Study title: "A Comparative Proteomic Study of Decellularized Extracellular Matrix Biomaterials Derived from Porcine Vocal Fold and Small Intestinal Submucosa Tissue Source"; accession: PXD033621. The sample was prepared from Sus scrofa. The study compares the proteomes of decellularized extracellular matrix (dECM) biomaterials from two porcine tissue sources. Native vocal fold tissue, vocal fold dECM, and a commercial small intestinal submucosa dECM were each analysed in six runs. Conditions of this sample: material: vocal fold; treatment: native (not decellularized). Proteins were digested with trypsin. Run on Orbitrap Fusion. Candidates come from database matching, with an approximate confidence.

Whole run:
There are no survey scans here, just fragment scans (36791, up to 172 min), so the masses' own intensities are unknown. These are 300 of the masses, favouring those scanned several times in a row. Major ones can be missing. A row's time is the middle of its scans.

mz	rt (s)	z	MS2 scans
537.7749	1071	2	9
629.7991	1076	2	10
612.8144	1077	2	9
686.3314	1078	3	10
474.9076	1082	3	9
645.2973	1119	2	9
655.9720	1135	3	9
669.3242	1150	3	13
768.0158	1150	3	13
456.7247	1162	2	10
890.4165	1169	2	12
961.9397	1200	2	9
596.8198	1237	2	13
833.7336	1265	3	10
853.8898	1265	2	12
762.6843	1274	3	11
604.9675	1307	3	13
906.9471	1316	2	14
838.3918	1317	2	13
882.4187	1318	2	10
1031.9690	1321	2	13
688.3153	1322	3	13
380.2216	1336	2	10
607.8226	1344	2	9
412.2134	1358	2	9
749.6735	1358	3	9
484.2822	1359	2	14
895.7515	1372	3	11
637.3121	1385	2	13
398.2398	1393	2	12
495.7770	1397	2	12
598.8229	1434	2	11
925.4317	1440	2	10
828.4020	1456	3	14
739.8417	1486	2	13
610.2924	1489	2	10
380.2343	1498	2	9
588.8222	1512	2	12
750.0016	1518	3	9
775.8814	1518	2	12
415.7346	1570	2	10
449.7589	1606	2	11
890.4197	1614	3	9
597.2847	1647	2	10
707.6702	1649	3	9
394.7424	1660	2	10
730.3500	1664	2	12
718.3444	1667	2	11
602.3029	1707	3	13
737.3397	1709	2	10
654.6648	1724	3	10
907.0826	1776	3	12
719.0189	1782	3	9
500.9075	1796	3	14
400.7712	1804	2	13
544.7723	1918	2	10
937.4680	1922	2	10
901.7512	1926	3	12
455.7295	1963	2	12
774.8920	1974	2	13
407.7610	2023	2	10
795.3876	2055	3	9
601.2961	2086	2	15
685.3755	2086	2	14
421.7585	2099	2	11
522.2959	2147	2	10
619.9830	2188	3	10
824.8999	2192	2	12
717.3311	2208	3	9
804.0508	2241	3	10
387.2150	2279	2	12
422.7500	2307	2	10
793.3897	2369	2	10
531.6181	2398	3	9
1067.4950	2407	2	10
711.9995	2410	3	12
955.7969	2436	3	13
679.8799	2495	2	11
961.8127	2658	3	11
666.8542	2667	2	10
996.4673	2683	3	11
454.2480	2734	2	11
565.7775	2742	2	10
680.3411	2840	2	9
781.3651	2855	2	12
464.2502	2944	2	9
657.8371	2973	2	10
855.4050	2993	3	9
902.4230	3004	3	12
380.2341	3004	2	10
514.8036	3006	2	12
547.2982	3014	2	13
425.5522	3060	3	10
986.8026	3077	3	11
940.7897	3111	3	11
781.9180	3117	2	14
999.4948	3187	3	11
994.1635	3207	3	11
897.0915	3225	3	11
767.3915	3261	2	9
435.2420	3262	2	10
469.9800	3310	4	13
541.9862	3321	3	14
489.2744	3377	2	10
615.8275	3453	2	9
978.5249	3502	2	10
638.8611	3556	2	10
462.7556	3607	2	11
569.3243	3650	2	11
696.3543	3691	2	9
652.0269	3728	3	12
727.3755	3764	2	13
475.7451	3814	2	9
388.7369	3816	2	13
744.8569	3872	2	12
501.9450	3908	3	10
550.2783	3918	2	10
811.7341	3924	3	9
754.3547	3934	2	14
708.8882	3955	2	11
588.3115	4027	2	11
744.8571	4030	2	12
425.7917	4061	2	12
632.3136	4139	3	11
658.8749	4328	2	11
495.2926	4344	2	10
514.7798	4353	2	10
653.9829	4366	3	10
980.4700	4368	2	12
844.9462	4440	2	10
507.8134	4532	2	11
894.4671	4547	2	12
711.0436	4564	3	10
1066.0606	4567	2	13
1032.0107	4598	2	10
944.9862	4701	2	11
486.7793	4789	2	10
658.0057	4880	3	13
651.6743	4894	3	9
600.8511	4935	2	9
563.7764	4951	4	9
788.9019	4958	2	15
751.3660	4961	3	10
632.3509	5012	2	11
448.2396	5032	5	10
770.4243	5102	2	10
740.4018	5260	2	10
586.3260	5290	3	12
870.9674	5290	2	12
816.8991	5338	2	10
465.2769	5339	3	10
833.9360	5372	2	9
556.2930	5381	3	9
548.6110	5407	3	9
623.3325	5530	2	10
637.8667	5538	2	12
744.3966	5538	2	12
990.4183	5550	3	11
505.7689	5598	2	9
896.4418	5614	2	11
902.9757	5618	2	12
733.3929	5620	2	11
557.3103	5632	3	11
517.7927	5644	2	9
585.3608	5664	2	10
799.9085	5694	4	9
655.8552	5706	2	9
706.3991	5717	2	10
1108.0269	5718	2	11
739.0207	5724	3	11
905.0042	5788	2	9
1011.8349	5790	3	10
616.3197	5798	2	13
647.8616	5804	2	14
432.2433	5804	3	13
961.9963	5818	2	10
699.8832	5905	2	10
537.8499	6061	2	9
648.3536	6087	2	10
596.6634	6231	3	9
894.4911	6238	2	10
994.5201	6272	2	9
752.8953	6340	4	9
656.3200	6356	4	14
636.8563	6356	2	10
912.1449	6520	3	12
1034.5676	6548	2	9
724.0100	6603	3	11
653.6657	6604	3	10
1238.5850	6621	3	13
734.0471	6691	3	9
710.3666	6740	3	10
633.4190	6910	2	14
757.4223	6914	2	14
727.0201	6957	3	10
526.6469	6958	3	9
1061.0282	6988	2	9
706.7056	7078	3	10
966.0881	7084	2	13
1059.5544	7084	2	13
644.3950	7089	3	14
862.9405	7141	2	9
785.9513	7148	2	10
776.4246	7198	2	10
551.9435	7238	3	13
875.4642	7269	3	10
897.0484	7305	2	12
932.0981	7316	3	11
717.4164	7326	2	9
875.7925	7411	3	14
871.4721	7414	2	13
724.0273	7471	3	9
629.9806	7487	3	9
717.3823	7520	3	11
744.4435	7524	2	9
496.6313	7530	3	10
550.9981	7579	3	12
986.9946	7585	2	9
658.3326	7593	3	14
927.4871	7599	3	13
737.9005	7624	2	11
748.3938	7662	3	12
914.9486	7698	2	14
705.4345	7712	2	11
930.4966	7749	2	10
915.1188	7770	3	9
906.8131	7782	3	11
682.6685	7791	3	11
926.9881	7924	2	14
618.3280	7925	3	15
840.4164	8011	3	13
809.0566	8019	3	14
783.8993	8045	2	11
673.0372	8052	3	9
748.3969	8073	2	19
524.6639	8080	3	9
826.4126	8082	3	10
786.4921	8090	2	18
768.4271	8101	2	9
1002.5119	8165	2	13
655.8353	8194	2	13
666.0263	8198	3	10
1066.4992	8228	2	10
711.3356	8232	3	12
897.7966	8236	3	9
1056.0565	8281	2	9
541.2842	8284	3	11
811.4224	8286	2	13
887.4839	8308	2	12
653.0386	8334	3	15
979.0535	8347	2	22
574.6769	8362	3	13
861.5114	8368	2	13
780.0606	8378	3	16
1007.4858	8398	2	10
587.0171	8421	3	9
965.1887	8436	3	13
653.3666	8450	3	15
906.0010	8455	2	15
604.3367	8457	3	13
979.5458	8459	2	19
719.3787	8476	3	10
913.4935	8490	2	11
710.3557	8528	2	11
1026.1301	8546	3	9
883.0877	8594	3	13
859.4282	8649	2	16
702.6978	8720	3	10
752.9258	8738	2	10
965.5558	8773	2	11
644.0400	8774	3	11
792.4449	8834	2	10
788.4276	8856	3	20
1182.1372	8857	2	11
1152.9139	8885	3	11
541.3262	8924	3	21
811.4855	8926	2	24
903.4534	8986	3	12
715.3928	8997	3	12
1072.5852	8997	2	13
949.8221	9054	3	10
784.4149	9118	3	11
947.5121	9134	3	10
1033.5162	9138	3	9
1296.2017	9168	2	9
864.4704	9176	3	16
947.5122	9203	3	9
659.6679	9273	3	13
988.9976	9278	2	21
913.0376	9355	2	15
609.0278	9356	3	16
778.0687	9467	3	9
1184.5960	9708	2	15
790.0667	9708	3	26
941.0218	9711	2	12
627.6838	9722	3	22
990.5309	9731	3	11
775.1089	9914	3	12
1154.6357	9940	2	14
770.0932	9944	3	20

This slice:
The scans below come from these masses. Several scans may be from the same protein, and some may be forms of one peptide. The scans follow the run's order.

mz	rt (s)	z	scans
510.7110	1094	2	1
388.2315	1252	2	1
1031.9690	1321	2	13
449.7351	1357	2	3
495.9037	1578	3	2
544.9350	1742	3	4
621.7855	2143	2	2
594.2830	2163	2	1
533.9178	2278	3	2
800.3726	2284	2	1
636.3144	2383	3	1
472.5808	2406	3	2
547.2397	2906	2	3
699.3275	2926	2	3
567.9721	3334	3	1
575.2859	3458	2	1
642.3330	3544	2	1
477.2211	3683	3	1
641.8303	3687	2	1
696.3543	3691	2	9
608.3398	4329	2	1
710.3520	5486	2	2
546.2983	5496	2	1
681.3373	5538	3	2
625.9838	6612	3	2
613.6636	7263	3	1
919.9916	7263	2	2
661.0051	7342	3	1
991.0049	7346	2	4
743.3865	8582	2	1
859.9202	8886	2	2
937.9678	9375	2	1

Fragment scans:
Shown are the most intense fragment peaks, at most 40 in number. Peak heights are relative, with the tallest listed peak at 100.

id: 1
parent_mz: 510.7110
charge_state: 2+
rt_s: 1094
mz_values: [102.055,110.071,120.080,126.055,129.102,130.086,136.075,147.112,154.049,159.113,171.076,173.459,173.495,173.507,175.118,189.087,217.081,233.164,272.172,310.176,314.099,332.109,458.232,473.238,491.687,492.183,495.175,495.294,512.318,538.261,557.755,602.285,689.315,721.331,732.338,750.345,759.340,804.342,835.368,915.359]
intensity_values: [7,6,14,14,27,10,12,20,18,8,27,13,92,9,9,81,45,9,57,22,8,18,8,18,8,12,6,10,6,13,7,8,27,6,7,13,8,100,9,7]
Likeliest peptide: SEDSEYYK, 0.99
Annotated peaks: 102.055 imm. E, 129.102 y1-18, 130.086 y1-17, 136.075 imm. Y, 147.112 y1, 189.087 a2, 217.081 b2, 310.176 y2, 314.099 b3-18, 332.109 b3, 473.238 y3, 495.175 int(DSEY), 602.285 y4, 689.315 y5, 804.342 y6

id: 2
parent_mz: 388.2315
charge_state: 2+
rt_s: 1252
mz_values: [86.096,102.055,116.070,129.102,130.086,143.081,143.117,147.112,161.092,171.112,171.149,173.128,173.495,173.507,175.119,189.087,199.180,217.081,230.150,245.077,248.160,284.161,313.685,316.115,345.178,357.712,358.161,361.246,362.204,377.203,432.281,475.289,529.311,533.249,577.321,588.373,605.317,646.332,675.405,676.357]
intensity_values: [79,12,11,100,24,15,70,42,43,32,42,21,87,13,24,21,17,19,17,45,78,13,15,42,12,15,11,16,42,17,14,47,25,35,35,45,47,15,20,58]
Likeliest peptide: VVSLTEK, 0.80
Annotated peaks: 86.096 imm. L/I, 102.055 imm. E, 129.102 y1-18, 130.086 y1-17, 147.112 y1, 171.149 a2, 377.203 y3, 577.321 y5

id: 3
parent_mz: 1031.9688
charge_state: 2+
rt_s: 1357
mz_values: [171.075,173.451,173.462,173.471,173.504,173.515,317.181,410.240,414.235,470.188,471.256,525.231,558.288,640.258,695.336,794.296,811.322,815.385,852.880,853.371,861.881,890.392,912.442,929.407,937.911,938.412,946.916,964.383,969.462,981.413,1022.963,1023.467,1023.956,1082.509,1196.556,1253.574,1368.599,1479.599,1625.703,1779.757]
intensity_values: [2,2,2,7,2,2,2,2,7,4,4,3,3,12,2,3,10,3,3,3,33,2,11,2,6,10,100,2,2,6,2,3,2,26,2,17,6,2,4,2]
Likeliest peptide: no confident match

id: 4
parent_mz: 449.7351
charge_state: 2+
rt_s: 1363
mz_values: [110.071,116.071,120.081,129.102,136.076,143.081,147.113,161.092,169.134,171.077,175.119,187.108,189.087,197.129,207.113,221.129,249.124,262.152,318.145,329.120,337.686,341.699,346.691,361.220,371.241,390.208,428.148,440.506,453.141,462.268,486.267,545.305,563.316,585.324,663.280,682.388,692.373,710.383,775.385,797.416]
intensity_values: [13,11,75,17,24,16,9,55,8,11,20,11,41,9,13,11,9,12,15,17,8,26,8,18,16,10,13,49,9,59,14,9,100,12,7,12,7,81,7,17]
Likeliest peptide: TSFTTVSR, 0.99
Annotated peaks: 120.081 imm. F, 161.092 a2, 171.077 b2-18, 175.119 y1, 187.108 int(VS), 189.087 b2, 221.129 int(FT-28), 249.124 int(FT), 262.152 y2, 318.145 b3-18, 346.691 y6-18^2+, 361.220 y3, 390.208 y7-18^2+, 462.268 y4, 545.305 y5-18, 563.316 y5, 692.373 y6-18, 710.383 y6, 797.416 y7

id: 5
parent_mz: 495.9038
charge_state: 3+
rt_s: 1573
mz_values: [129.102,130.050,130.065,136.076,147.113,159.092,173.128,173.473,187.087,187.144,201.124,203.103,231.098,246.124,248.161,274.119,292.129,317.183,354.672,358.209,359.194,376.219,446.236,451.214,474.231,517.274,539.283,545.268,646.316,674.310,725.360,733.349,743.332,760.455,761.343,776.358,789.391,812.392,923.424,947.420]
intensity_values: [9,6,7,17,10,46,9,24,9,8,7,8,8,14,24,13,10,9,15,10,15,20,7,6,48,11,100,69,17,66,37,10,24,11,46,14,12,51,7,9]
Likeliest peptide: SRTEAESWYQTK, 0.99
Annotated peaks: 129.102 y1-18, 136.076 imm. Y, 147.113 y1, 159.092 imm. W, 203.103 int(TE-28), 231.098 int(TE), 246.124 int(SW-28), 248.161 y2, 274.119 int(SW), 292.129 int(YQ), 354.672 y5-17^2+, 358.209 y3-18, 359.194 y3-17, 376.219 y3, 446.236 a4, 474.231 b4, 517.274 a5, 539.283 y4, 545.268 b5, 646.316 a6, 674.310 b6, 725.360 y5, 733.349 a7, 743.332 b7-18, 761.343 b7, 812.392 y6, 923.424 y7-18, 947.420 b8

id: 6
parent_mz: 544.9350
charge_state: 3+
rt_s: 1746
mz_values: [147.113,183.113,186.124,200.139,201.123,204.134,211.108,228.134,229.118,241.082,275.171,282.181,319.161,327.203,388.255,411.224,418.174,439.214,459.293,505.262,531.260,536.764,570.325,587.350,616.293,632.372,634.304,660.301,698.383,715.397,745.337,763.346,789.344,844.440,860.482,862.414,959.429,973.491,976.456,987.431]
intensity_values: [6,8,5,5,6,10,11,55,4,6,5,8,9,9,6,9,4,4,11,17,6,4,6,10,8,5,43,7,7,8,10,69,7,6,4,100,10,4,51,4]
Likeliest peptide: C(cm)KQLEEEQQALQK, 0.99
Annotated peaks: 147.113 y1, 275.171 y2, 388.255 y3, 418.174 b3, 459.293 y4, 531.260 b4, 570.325 y5-17, 587.350 y5, 660.301 b5, 698.383 y6-17, 789.344 b6, 973.491 y8
Probably co-isolated: INVEESVDGK [z=2] - 204.134 y2, 228.134 b2, 319.161 y3, 327.203 b3, 505.262 y5, 634.304 y6, 763.346 y7, 862.414 y8, 976.456 y9

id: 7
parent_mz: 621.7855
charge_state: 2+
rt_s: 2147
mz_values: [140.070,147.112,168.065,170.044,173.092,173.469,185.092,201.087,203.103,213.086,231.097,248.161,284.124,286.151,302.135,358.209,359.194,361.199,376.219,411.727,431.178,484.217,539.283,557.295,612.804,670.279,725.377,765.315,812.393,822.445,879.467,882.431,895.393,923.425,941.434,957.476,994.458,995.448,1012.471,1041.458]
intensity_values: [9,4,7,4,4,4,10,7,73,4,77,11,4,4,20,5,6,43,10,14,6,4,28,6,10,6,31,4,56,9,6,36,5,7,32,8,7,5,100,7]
Against scan 5, this peptide measures about 243.13 Da lighter. Shared peaks include scan 5's y1, y2, y3, y4 and y6. Moved by the same mass: that scan's b4 to 231.097 (b2 here), b5 to 302.135 (b3 here), b6 to 431.178 (b4 here).
Likeliest peptide: TEAESWYQTK, 0.99
Annotated peaks: 147.112 y1, 173.092 int(EA-28), 201.087 int(EA), 203.103 a2, 213.086 b2-18, 231.097 b2, 248.161 y2, 284.124 b3-18, 302.135 b3, 358.209 y3-18, 359.194 y3-17, 376.219 y3, 431.178 b4, 539.283 y4, 812.393 y6, 923.425 y7-18, 941.434 y7, 994.458 y8-18, 995.448 y8-17, 1012.471 y8

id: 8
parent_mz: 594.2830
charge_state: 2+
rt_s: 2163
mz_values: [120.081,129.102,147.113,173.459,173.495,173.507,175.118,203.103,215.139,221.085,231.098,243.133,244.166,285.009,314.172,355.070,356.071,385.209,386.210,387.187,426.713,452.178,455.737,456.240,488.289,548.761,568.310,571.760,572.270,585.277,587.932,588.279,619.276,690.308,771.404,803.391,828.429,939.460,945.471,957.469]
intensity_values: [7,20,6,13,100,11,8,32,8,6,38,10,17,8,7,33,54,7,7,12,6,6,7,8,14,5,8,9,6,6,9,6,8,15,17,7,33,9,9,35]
Likeliest peptide: TEEGPDAPFPK, 0.99
Annotated peaks: 120.081 imm. F, 129.102 y1-18, 147.113 y1, 203.103 a2, 231.098 b2, 244.166 y2, 386.210 y7^2+, 488.289 y4, 585.277 precursor-18^2+, 771.404 y7, 828.429 y8, 939.460 y9-18, 957.469 y9

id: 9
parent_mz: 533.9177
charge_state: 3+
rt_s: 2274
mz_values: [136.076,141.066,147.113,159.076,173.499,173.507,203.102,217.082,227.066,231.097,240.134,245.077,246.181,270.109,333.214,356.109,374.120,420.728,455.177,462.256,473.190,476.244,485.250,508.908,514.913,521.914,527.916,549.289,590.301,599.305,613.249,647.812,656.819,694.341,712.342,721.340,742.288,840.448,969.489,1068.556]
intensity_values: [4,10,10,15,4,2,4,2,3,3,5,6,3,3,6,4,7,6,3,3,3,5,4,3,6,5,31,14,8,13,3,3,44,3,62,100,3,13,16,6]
Likeliest peptide: GTEDEVEKYSESVK, 0.99
Annotated peaks: 136.076 imm. Y, 141.066 b2-18, 147.113 y1, 159.076 b2, 203.102 int(TE-28), 217.082 int(SE), 227.066 int(ED-18), 231.097 int(TE), 245.077 int(ED), 246.181 y2, 270.109 b3-18, 333.214 y3, 356.109 int(EDE-18), 374.120 int(EDE), 420.728 y7^2+, 462.256 y4, 473.190 int(EDEV), 476.244 y8-18^2+, 485.250 y8^2+, 514.913 y13^3+, 527.916 precursor-18^3+, 549.289 y5, 590.301 y10-18^2+, 599.305 y10^2+, 613.249 b6-18, 647.812 y11-18^2+, 656.819 y11^2+, 694.341 y6-18, 721.340 y12^2+, 742.288 b7-18, 840.448 y7, 969.489 y8, 1068.556 y9

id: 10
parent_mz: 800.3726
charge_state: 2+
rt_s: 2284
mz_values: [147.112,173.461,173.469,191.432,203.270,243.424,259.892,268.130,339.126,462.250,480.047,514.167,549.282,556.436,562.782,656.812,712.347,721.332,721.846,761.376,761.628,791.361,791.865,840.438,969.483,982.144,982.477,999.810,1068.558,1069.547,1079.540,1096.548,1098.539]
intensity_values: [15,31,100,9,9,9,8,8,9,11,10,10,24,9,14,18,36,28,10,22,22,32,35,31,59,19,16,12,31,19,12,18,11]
The same neutral mass as scan 9, in a different charge state and at about the same time. Recurring here: scan 9's y1, y4, y5, y7, y8, y9, y11^2+ and y12^2+.
Likeliest peptide: GTEDEVEKYSESVK, 0.99
Annotated peaks: 147.112 y1, 462.250 y4, 549.282 y5, 656.812 y11^2+, 712.347 y6, 721.332 y12^2+, 791.361 precursor-18^2+, 791.865 precursor-18^2+ isotope, 840.438 y7, 969.483 y8, 1068.558 y9

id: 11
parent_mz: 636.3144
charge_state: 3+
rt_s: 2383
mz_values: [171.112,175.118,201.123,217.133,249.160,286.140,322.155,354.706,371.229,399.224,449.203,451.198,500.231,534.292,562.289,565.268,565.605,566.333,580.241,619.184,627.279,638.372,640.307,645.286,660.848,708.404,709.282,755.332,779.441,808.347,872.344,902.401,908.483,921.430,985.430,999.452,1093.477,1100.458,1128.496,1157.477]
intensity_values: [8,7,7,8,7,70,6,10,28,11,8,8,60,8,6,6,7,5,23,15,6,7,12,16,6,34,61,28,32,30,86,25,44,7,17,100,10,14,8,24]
Likeliest peptide: KPTPAAAAAEPFDNSTYR, 0.90
Annotated peaks: 175.118 y1, 354.706 b8^2+, 500.231 y8^2+, 566.333 b6, 627.279 y11-17^2+, 640.307 y5, 708.404 b8, 755.332 y6, 779.441 b9, 902.401 y7, 908.483 b10, 999.452 y8, 1128.496 y9
Probably co-isolated: LGDLYEEEM(ox)R [z=2] - 171.112 b2, 286.140 b3, 322.155 y2, 399.224 b4, 451.198 y3, 562.289 b5, 580.241 y4, 709.282 y5, 872.344 y6, 985.430 y7, 1100.458 y8, 1157.477 y9

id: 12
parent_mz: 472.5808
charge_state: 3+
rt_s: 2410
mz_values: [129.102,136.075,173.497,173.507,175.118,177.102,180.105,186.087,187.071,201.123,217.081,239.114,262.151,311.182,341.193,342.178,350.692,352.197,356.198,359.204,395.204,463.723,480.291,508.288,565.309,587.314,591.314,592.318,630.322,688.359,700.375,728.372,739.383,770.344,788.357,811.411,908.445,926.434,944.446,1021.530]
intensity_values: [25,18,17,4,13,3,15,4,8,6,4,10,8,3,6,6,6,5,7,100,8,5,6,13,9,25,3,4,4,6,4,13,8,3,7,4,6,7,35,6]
Likeliest peptide: GVTHIGYTDLPSR, 0.99
Annotated peaks: 129.102 a2, 136.075 imm. Y, 175.118 y1, 180.105 y3^2+, 201.123 int(VT), 217.081 int(TD), 239.114 int(TH), 262.151 y2, 341.193 y3-18, 342.178 y3-17, 352.197 int(THI), 359.204 y3, 395.204 b4, 463.723 b9-18^2+, 480.291 a5, 508.288 b5, 565.309 b6, 587.314 y5, 630.322 y11^2+, 688.359 y6, 700.375 a7, 728.372 b7, 811.411 b8-18, 908.445 y8, 926.434 b9-18, 944.446 b9, 1021.530 y9

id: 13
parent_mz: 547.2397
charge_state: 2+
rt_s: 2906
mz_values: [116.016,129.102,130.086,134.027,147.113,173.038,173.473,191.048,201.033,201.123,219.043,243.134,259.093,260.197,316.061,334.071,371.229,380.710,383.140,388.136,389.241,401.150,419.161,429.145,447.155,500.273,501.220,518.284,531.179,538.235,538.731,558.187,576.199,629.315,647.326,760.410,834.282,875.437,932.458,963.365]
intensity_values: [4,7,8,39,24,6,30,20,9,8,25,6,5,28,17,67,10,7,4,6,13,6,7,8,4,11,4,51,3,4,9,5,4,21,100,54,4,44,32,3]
Likeliest peptide: C(cm)GDLEEELK, 0.99
Annotated peaks: 129.102 y1-18, 130.086 y1-17, 134.027 a1, 147.113 y1, 191.048 a2, 201.033 b2-18, 219.043 b2, 243.134 int(LE), 259.093 int(EE), 260.197 y2, 316.061 b3-18, 334.071 b3, 371.229 y3-18, 380.710 y6^2+, 388.136 int(EEE), 389.241 y3, 419.161 a4, 429.145 b4-18, 447.155 b4, 500.273 y4-18, 501.220 int(LEEE), 518.284 y4, 538.235 precursor-18^2+, 538.731 precursor-17^2+, 558.187 b5-18, 576.199 b5, 629.315 y5-18, 647.326 y5, 760.410 y6, 834.282 b7, 875.437 y7, 932.458 y8

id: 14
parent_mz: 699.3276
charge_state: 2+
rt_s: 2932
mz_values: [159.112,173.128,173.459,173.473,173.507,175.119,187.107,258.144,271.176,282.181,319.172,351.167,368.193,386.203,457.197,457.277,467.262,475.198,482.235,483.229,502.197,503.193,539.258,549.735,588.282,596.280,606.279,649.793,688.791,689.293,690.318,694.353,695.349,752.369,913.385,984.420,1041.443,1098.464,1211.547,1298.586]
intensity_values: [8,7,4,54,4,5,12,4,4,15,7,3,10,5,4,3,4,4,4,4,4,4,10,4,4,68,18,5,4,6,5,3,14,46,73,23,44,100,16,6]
Likeliest peptide: VSLGGAC(cm)GVGGYGSR, 0.99
Annotated peaks: 159.112 a2, 175.119 y1, 187.107 b2, 258.144 int(SLG), 282.181 b3-18, 319.172 y3, 457.197 y9^2+, 467.262 b6-18, 482.235 y4, 539.258 y5, 549.735 y12^2+, 596.280 y6, 606.279 y13^2+, 649.793 y14^2+, 690.318 precursor-18^2+, 695.349 y7, 752.369 y8, 913.385 y9, 984.420 y10, 1041.443 y11, 1098.464 y12, 1211.547 y13, 1298.586 y14

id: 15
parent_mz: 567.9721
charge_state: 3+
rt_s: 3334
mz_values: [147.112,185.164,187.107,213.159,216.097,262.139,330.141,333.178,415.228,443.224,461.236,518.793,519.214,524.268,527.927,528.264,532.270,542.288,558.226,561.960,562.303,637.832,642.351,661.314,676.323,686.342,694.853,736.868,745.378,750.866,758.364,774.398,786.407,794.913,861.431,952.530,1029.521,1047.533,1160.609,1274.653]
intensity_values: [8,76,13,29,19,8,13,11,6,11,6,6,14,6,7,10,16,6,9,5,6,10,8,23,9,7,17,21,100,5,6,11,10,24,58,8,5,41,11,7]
Likeliest peptide: IVTNNLK(cm)SLEAQADK, 0.75
Annotated peaks: 147.112 y1, 185.164 a2, 213.159 b2, 216.097 int(TN), 262.139 y2, 330.141 int(TNN), 333.178 y3, 443.224 y4-18, 461.236 y4, 524.268 y9^2+, 532.270 y5, 542.288 b5, 561.960 precursor-18^3+, 637.832 y11^2+, 661.314 y6, 686.342 y12-17^2+, 694.853 y12^2+, 736.868 y13-17^2+, 745.378 y13^2+, 774.398 y7, 786.407 y14-17^2+, 794.913 y14^2+, 861.431 y8, 1029.521 y9-18, 1047.533 y9, 1160.609 y10, 1274.653 y11

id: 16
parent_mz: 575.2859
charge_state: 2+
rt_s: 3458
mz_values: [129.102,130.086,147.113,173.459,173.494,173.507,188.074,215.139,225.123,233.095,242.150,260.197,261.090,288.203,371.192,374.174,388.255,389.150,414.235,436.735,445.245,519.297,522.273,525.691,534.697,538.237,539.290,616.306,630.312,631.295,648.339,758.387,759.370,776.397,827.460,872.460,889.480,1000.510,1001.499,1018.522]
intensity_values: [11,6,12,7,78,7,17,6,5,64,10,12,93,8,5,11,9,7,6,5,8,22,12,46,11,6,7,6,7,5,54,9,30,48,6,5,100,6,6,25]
Likeliest peptide: MEIQEMQLK, 0.50; alternatively MELQEMQLK, 0.50
Annotated peaks for the first candidate: 129.102 y1-18, 130.086 y1-17, 147.113 y1, 233.095 a2, 242.150 int(IQ), 260.197 y2, 261.090 b2, 371.192 int(EIQ), 374.174 b3, 388.255 y3, 389.150 int(QEM), 436.735 y7-17^2+, 445.245 y7^2+, 519.297 y4, 648.339 y5, 758.387 y6-18, 759.370 y6-17, 776.397 y6, 872.460 y7-17, 889.480 y7, 1000.510 y8-18, 1001.499 y8-17, 1018.522 y8

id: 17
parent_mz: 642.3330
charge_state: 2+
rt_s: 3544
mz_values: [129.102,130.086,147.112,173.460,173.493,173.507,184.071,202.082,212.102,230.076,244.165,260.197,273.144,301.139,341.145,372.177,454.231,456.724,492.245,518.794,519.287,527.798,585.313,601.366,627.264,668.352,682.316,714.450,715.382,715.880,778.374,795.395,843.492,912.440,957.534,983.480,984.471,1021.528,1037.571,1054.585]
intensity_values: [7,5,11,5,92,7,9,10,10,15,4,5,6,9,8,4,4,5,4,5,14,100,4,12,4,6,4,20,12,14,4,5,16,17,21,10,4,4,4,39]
Likeliest peptide: NDPNELNNLIK, 0.99
Annotated peaks: 129.102 y1-18, 130.086 y1-17, 147.112 y1, 202.082 a2, 212.102 int(PN), 230.076 b2, 260.197 y2, 341.145 int(PNE), 454.231 int(PNEL), 518.794 y9-18^2+, 519.287 y9-17^2+, 527.798 y9^2+, 585.313 y10^2+, 601.366 y5, 682.316 int(PNELNN), 714.450 y6, 843.492 y7, 957.534 y8, 1037.571 y9-17, 1054.585 y9

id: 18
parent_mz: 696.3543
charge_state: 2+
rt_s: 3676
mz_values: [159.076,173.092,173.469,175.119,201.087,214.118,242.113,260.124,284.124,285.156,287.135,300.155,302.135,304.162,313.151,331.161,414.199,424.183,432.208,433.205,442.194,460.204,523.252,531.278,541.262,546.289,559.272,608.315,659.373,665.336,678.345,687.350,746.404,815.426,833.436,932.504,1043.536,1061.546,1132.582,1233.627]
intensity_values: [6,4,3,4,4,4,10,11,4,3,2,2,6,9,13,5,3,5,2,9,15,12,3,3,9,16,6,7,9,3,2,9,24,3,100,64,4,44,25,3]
Likeliest peptide: TGTAEVSSILEER, 0.99
Annotated peaks: 159.076 b2, 173.092 int(TA), 175.119 y1, 201.087 int(AE), 242.113 b3-18, 260.124 b3, 284.124 int(TAE-18), 287.135 y2-17, 300.155 int(AEV), 302.135 int(TAE), 304.162 y2, 313.151 b4-18, 331.161 b4, 432.208 a5, 433.205 y3, 442.194 b5-18, 460.204 b5, 531.278 y9^2+, 541.262 b6-18, 546.289 y4, 559.272 b6, 608.315 y11-18^2+, 659.373 y5, 687.350 precursor-18^2+, 746.404 y6, 815.426 y7-18, 833.436 y7, 932.504 y8, 1043.536 y9-18, 1061.546 y9, 1132.582 y10, 1233.627 y11

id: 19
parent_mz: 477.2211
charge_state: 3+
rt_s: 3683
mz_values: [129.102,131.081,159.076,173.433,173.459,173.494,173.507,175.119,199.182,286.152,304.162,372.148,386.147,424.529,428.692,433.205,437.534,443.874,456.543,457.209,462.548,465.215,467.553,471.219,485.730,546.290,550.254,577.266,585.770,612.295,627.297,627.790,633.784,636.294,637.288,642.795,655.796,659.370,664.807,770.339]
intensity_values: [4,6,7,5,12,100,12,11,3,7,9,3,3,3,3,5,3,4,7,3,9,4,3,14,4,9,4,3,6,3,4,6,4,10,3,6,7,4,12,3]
Relative to scan 18, the neutral mass is about 37.95 Da heavier. Shared peaks include that scan's b2, y1, y2, y3, y4 and y5. Shifted by that mass, divided by the ion's charge: that scan's y9^2+ to 550.254.
Likeliest peptide: TGTAEVSSILEER with a calcium ion in place of two protons (+37.947 Da); the site is not settled, 0.90
Annotated peaks: 131.081 a2, 159.076 b2, 175.119 y1, 286.152 y2-18, 304.162 y2, 424.529 y11^3+, 433.205 y3, 471.219 precursor-18^3+, 546.290 y4, 550.254 y9^2+, 585.770 y10^2+, 627.297 y11-18^2+, 636.294 y11^2+, 655.796 y12-18^2+, 659.370 y5, 664.807 y12^2+

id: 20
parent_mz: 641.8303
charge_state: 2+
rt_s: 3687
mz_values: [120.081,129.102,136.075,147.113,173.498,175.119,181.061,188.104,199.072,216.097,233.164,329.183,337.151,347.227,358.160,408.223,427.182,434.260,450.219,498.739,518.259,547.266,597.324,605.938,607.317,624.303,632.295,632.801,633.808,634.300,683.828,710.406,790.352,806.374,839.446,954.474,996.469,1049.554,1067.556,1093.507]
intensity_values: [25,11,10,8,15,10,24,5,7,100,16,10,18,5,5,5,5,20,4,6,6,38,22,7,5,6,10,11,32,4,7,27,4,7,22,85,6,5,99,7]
Likeliest peptide: SQIDELYSTVK, 0.99
Annotated peaks: 129.102 y1-18, 136.075 imm. Y, 147.113 y1, 188.104 a2, 199.072 b2-17, 216.097 b2, 329.183 b3, 347.227 y3, 358.160 int(IDE), 427.182 b4-17, 434.260 y4, 597.324 y5, 710.406 y6, 839.446 y7, 954.474 y8, 1049.554 y9-18, 1067.556 y9

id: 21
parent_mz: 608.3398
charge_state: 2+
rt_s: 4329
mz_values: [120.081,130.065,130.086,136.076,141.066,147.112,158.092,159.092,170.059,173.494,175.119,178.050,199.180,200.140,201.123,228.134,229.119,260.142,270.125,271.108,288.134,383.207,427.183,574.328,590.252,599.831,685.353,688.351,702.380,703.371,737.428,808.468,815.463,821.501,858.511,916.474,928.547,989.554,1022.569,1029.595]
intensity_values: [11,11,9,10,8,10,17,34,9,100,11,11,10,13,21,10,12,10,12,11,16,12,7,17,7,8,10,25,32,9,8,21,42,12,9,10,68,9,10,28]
Likeliest peptide: WTLLQEQGIK, 0.99
Annotated peaks: 130.086 y1-17, 147.112 y1, 159.092 imm. W, 260.142 a2, 270.125 b2-18, 288.134 b2, 383.207 b3-18, 599.831 precursor-17^2+, 685.353 y6-17, 702.380 y6, 815.463 y7, 928.547 y8, 1029.595 y9

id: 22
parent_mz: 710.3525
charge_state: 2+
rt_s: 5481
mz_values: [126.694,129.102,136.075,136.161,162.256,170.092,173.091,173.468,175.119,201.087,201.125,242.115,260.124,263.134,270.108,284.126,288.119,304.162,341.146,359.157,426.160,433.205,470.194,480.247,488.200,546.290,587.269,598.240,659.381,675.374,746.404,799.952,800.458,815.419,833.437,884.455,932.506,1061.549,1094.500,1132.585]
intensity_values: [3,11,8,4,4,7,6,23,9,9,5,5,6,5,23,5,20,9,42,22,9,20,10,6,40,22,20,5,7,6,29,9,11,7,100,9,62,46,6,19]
Compared with scan 18, the neutral mass is about 28.00 Da heavier. Recurring here: scan 18's y2, y3, y4, y6, y7, y8, y9 and y10. Moved by the same mass: scan 18's b3 to 288.119, b4 to 359.157, b5 to 488.200, b6 to 587.269.
Likeliest peptide: (fo)-TGTAEVSSILEER, 0.85
Annotated peaks: 173.091 int(TA), 175.119 y1, 201.087 int(AE), 201.125 int(SI), 260.124 a3, 270.108 b3-18, 288.119 b3, 304.162 y2, 341.146 b4-18, 359.157 b4, 433.205 y3, 488.200 b5, 546.290 y4, 587.269 b6, 746.404 y6, 833.437 y7, 932.506 y8, 1061.549 y9, 1132.585 y10

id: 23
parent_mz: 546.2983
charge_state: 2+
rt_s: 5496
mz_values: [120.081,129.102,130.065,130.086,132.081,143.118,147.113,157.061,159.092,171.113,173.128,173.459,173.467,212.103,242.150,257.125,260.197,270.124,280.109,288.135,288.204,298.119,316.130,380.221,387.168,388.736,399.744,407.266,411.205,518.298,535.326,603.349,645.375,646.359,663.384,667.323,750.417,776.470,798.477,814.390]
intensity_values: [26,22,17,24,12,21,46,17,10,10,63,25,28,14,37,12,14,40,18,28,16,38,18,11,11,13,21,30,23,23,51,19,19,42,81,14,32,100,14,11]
Likeliest peptide: EWLQQFIK, 0.99
Annotated peaks: 120.081 imm. F, 129.102 y1-18, 130.086 y1-17, 147.113 y1, 159.092 imm. W, 242.150 int(LQ), 257.125 int(QQ), 260.197 y2, 288.135 a2, 298.119 b2-18, 316.130 b2, 380.221 y6-17^2+, 388.736 y6^2+, 407.266 y3, 411.205 b3-18, 518.298 y4-17, 535.326 y4, 646.359 y5-17, 663.384 y5, 667.323 b5-18, 776.470 y6, 814.390 b6-18

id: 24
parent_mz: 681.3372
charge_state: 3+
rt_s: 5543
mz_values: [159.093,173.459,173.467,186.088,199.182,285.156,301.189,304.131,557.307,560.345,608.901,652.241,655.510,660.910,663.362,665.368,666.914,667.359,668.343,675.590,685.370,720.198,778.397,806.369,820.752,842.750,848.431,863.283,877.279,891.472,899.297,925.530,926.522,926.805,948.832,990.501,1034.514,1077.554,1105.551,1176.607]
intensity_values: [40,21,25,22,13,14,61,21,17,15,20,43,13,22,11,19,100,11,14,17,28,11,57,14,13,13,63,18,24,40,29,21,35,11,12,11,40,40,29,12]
Likeliest peptide: ASQSISSYLAWYQQQPGK, 0.90
Annotated peaks: 159.093 imm. W, 301.189 y3, 557.307 y5, 668.343 y6-17, 685.370 y6, 806.369 b8-18, 848.431 y7, 990.501 b10-18, 1034.514 y8, 1105.551 y9

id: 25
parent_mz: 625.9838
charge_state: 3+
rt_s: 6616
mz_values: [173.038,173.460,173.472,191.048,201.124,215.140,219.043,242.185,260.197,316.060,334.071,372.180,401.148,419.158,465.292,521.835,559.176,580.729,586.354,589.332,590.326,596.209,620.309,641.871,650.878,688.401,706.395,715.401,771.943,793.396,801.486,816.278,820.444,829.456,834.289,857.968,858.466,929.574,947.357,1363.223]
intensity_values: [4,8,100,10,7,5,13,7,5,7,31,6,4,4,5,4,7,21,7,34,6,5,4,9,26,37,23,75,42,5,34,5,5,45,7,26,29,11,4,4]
Relative to scan 13, this peptide measures about 782.46 Da heavier. The peaks in common include that scan's b2, b3, b7 and y2. Moved by the same mass, divided by the ion's charge: that scan's y1 to 929.574 (y8 here), y6^2+ to 771.943 (y13^2+ here).
Likeliest peptide: C(cm)GDLEEELKIVTNNLK, 0.99
Annotated peaks: 191.048 a2, 201.124 int(VT), 219.043 b2, 242.185 y2-18, 260.197 y2, 316.060 b3-18, 334.071 b3, 372.180 int(LEE), 465.292 y8^2+, 521.835 y9^2+, 586.354 y10^2+, 589.332 y5, 620.309 precursor-17^3+, 641.871 y11-18^2+, 650.878 y11^2+, 688.401 y6, 706.395 y12-18^2+, 715.401 y12^2+, 771.943 y13^2+, 801.486 y7, 816.278 b7-18, 820.444 y14-18^2+, 829.456 y14^2+, 834.289 b7, 857.968 y15^2+, 858.466 y15^2+ isotope, 929.574 y8

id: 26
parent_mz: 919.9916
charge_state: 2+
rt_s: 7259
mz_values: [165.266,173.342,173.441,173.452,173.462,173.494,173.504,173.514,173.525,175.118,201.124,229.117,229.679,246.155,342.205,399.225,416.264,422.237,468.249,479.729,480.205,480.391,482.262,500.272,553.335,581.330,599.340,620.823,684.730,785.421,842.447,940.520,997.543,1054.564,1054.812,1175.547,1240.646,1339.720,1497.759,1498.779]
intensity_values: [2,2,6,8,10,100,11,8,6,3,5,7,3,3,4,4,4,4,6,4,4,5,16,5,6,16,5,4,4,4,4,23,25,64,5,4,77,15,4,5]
Likeliest peptide: DLLGTVWGGPANLEAVAR, 0.99
Annotated peaks: 175.118 y1, 201.124 a2, 229.117 b2, 246.155 y2, 342.205 b3, 399.225 b4, 416.264 y4, 482.262 b5-18, 500.272 b5, 581.330 b6-18, 599.340 b6, 620.823 y12^2+, 785.421 b7, 842.447 b8, 940.520 y9, 997.543 y10, 1054.564 y11, 1240.646 y12, 1339.720 y13, 1497.759 y15

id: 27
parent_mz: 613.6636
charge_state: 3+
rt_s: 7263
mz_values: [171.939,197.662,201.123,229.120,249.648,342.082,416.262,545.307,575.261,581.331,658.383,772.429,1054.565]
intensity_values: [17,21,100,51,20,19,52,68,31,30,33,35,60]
Same neutral mass as scan 26, at another charge and at about the same time. The peaks in common include scan 26's b2, y4 and y11.
Likeliest peptide: DLLGTVWGGPANLEAVAR, 0.90
Annotated peaks: 201.123 a2, 229.120 b2, 416.262 y4, 545.307 y5, 581.331 b6-18, 658.383 y6, 772.429 y7, 1054.565 y11

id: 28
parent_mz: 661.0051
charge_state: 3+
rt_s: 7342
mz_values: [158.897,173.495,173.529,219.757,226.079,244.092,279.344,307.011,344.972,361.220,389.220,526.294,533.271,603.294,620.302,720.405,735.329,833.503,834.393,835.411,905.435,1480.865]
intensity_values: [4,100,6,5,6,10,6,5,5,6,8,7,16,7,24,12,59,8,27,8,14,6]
Likeliest peptide: FALGIFAINEAVDSGDVSR, 0.99
Annotated peaks: 244.092 int(NE), 361.220 y3, 389.220 b4, 533.271 y5, 620.302 y6, 720.405 b7, 735.329 y7, 833.503 b8, 834.393 y8, 905.435 y9

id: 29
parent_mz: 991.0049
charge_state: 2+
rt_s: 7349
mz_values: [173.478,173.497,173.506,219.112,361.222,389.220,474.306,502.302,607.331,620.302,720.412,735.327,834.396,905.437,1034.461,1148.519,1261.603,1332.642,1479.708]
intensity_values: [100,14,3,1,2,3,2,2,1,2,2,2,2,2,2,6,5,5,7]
Same neutral mass as scan 28, at another charge and at about the same time. Shared peaks include that scan's b4, b7, y3, y6, y7, y8 and y9.
Likeliest peptide: FALGIFAINEAVDSGDVSR, 0.99
Annotated peaks: 219.112 b2, 361.222 y3, 389.220 b4, 474.306 a5, 502.302 b5, 620.302 y6, 720.412 b7, 735.327 y7, 834.396 y8, 905.437 y9, 1034.461 y10, 1148.519 y11, 1261.603 y12, 1332.642 y13, 1479.708 y14

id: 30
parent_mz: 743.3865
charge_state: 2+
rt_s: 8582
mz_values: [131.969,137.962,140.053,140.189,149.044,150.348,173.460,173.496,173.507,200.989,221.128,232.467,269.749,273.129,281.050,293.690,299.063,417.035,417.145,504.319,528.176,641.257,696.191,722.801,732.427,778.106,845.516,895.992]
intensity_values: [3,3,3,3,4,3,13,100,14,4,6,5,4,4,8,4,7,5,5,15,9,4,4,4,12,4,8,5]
Likeliest peptide: TM(ox)TYQKMARALR, 0.55
Annotated peaks: 641.257 b5, 845.516 y7

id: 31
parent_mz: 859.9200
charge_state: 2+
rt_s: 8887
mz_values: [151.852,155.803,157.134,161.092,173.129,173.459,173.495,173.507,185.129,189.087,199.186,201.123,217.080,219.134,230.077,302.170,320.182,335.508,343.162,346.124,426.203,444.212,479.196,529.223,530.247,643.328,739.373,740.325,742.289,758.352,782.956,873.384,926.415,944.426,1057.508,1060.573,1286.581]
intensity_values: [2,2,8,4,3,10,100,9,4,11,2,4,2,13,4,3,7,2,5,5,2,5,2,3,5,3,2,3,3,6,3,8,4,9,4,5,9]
Likeliest peptide: AISEELDN(deam)ALNDITSL, 0.99
Annotated peaks: 157.134 a2, 185.129 b2, 201.123 y2-18, 219.134 y2, 302.170 y3-18, 320.182 y3, 343.162 int(LND), 346.124 int(SEE), 444.212 int(NDIT), 530.247 b5, 643.328 b6, 758.352 b7, 873.384 b8, 926.415 b9-18, 944.426 b9, 1057.508 b10, 1286.581 b12

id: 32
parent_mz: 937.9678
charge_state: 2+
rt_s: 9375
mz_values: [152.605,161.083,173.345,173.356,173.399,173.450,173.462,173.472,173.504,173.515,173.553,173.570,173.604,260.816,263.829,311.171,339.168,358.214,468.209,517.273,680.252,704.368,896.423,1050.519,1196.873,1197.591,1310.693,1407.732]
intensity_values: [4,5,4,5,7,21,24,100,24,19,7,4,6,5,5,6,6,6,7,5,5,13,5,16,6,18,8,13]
Likeliest peptide: (pyro)-QNLEPLFEQYINDLR, 0.90
Annotated peaks: 311.171 a3, 339.168 b3, 358.214 int(PLF), 468.209 b4, 517.273 y4, 704.368 y11^2+, 1050.519 y8, 1197.591 y9, 1407.732 y11

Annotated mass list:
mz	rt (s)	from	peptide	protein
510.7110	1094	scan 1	SEDSEYYK	Calsequestrin (A0A8D0UHZ0)
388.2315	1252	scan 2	VVSLTEK (uncertain)	Calsequestrin (A0A8D0UHZ0), if the peptide is right
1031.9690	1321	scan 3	not assigned	-
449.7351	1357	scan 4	TSFTTVSR	Keratin, type II cytoskeletal 5 (A0A4X1WBQ8) (or a close relative)
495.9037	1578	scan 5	SRTEAESWYQTK	Keratin, type II cytoskeletal 5 (A0A4X1WBQ8) (or a close relative)
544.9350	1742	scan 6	C(cm)KQLEEEQQALQK	TPM2
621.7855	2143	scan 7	TEAESWYQTK	Keratin, type II cytoskeletal 5 (A0A4X1WBQ8) (or a close relative)
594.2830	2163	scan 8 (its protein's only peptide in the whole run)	TEEGPDAPFPK	VWFA domain-containing protein (A0A4X1T3V1) (rests on one peptide)
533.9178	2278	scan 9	GTEDEVEKYSESVK	TPM2
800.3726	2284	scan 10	GTEDEVEKYSESVK	TPM2
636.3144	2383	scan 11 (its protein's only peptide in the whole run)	KPTPAAAAAEPFDNSTYR	NADH dehydrogenase [ubiquinone] flavoprotein 3, mitochondrial (A0A480TFA5) (rests on one peptide)
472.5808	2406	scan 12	GVTHIGYTDLPSR	NNT
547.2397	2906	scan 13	C(cm)GDLEEELK	TPM2
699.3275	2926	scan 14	VSLGGAC(cm)GVGGYGSR	Keratin, type II cytoskeletal 5 (A0A4X1WBQ8) (or a close relative)
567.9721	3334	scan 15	IVTNNLK(cm)SLEAQADK (uncertain)	TPM2, if the peptide is right
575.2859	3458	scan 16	MEIQEMQLK (I or L uncertain)	TPM2
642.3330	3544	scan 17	NDPNELNNLIK	Cytidine monophosphate-N-acetylneuraminic acid hydroxylase (A0A4X1VGH1)
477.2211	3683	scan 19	TGTAEVSSILEER + a calcium ion in place of two protons (+37.947 Da) (site open)	ATP5F1A
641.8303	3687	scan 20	SQIDELYSTVK	ACSL1
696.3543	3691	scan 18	TGTAEVSSILEER	ATP5F1A
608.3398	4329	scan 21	WTLLQEQGIK	a variant or close relative of Keratin, type II cytoskeletal 5 (A0A4X1WBQ8)
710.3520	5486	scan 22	(fo)-TGTAEVSSILEER	ATP5F1A
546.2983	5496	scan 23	EWLQQFIK	ECHDC1
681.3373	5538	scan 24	ASQSISSYLAWYQQQPGK	Ig-like domain-containing protein (A0A287AA42)
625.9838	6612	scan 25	C(cm)GDLEEELKIVTNNLK	TPM2
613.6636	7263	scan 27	DLLGTVWGGPANLEAVAR	ECHDC1
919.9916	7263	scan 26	DLLGTVWGGPANLEAVAR	ECHDC1
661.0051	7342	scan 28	FALGIFAINEAVDSGDVSR	ZNF774
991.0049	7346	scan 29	FALGIFAINEAVDSGDVSR	ZNF774
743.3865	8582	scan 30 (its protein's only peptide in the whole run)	TM(ox)TYQKMARALR (uncertain)	Transcription factor Spi-C (A0A8D1T3K4), if the peptide is right (rests on one peptide)
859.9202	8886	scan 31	AISEELDN(deam)ALNDITSL	TPM2
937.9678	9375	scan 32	(pyro)-QNLEPLFEQYINDLR	Keratin, type II cytoskeletal 5 (A0A4X1WBQ8) (or a close relative)

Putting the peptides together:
- Scans 4, 5, 7, 14, 21 and 32: 6 peptides of Keratin, type II cytoskeletal 5 (A0A4X1WBQ8) or of its close relatives.
- Scans 6, 9, 10, 13, 16, 25 and 31: 6 peptides of Tropomyosin 2 (TPM2, A0A8D0X948). These scans cover residues 111-123, 127-140, 216-224, 265-280 and 344-359 of its 359 residues. Scan 15 may belong here too.
- Scans 23, 26 and 27: 2 peptides of Ethylmalonyl-CoA decarboxylase (ECHDC1, A0A4X1UC77). These scans cover residues 246-253 and 283-300 of its 306 residues.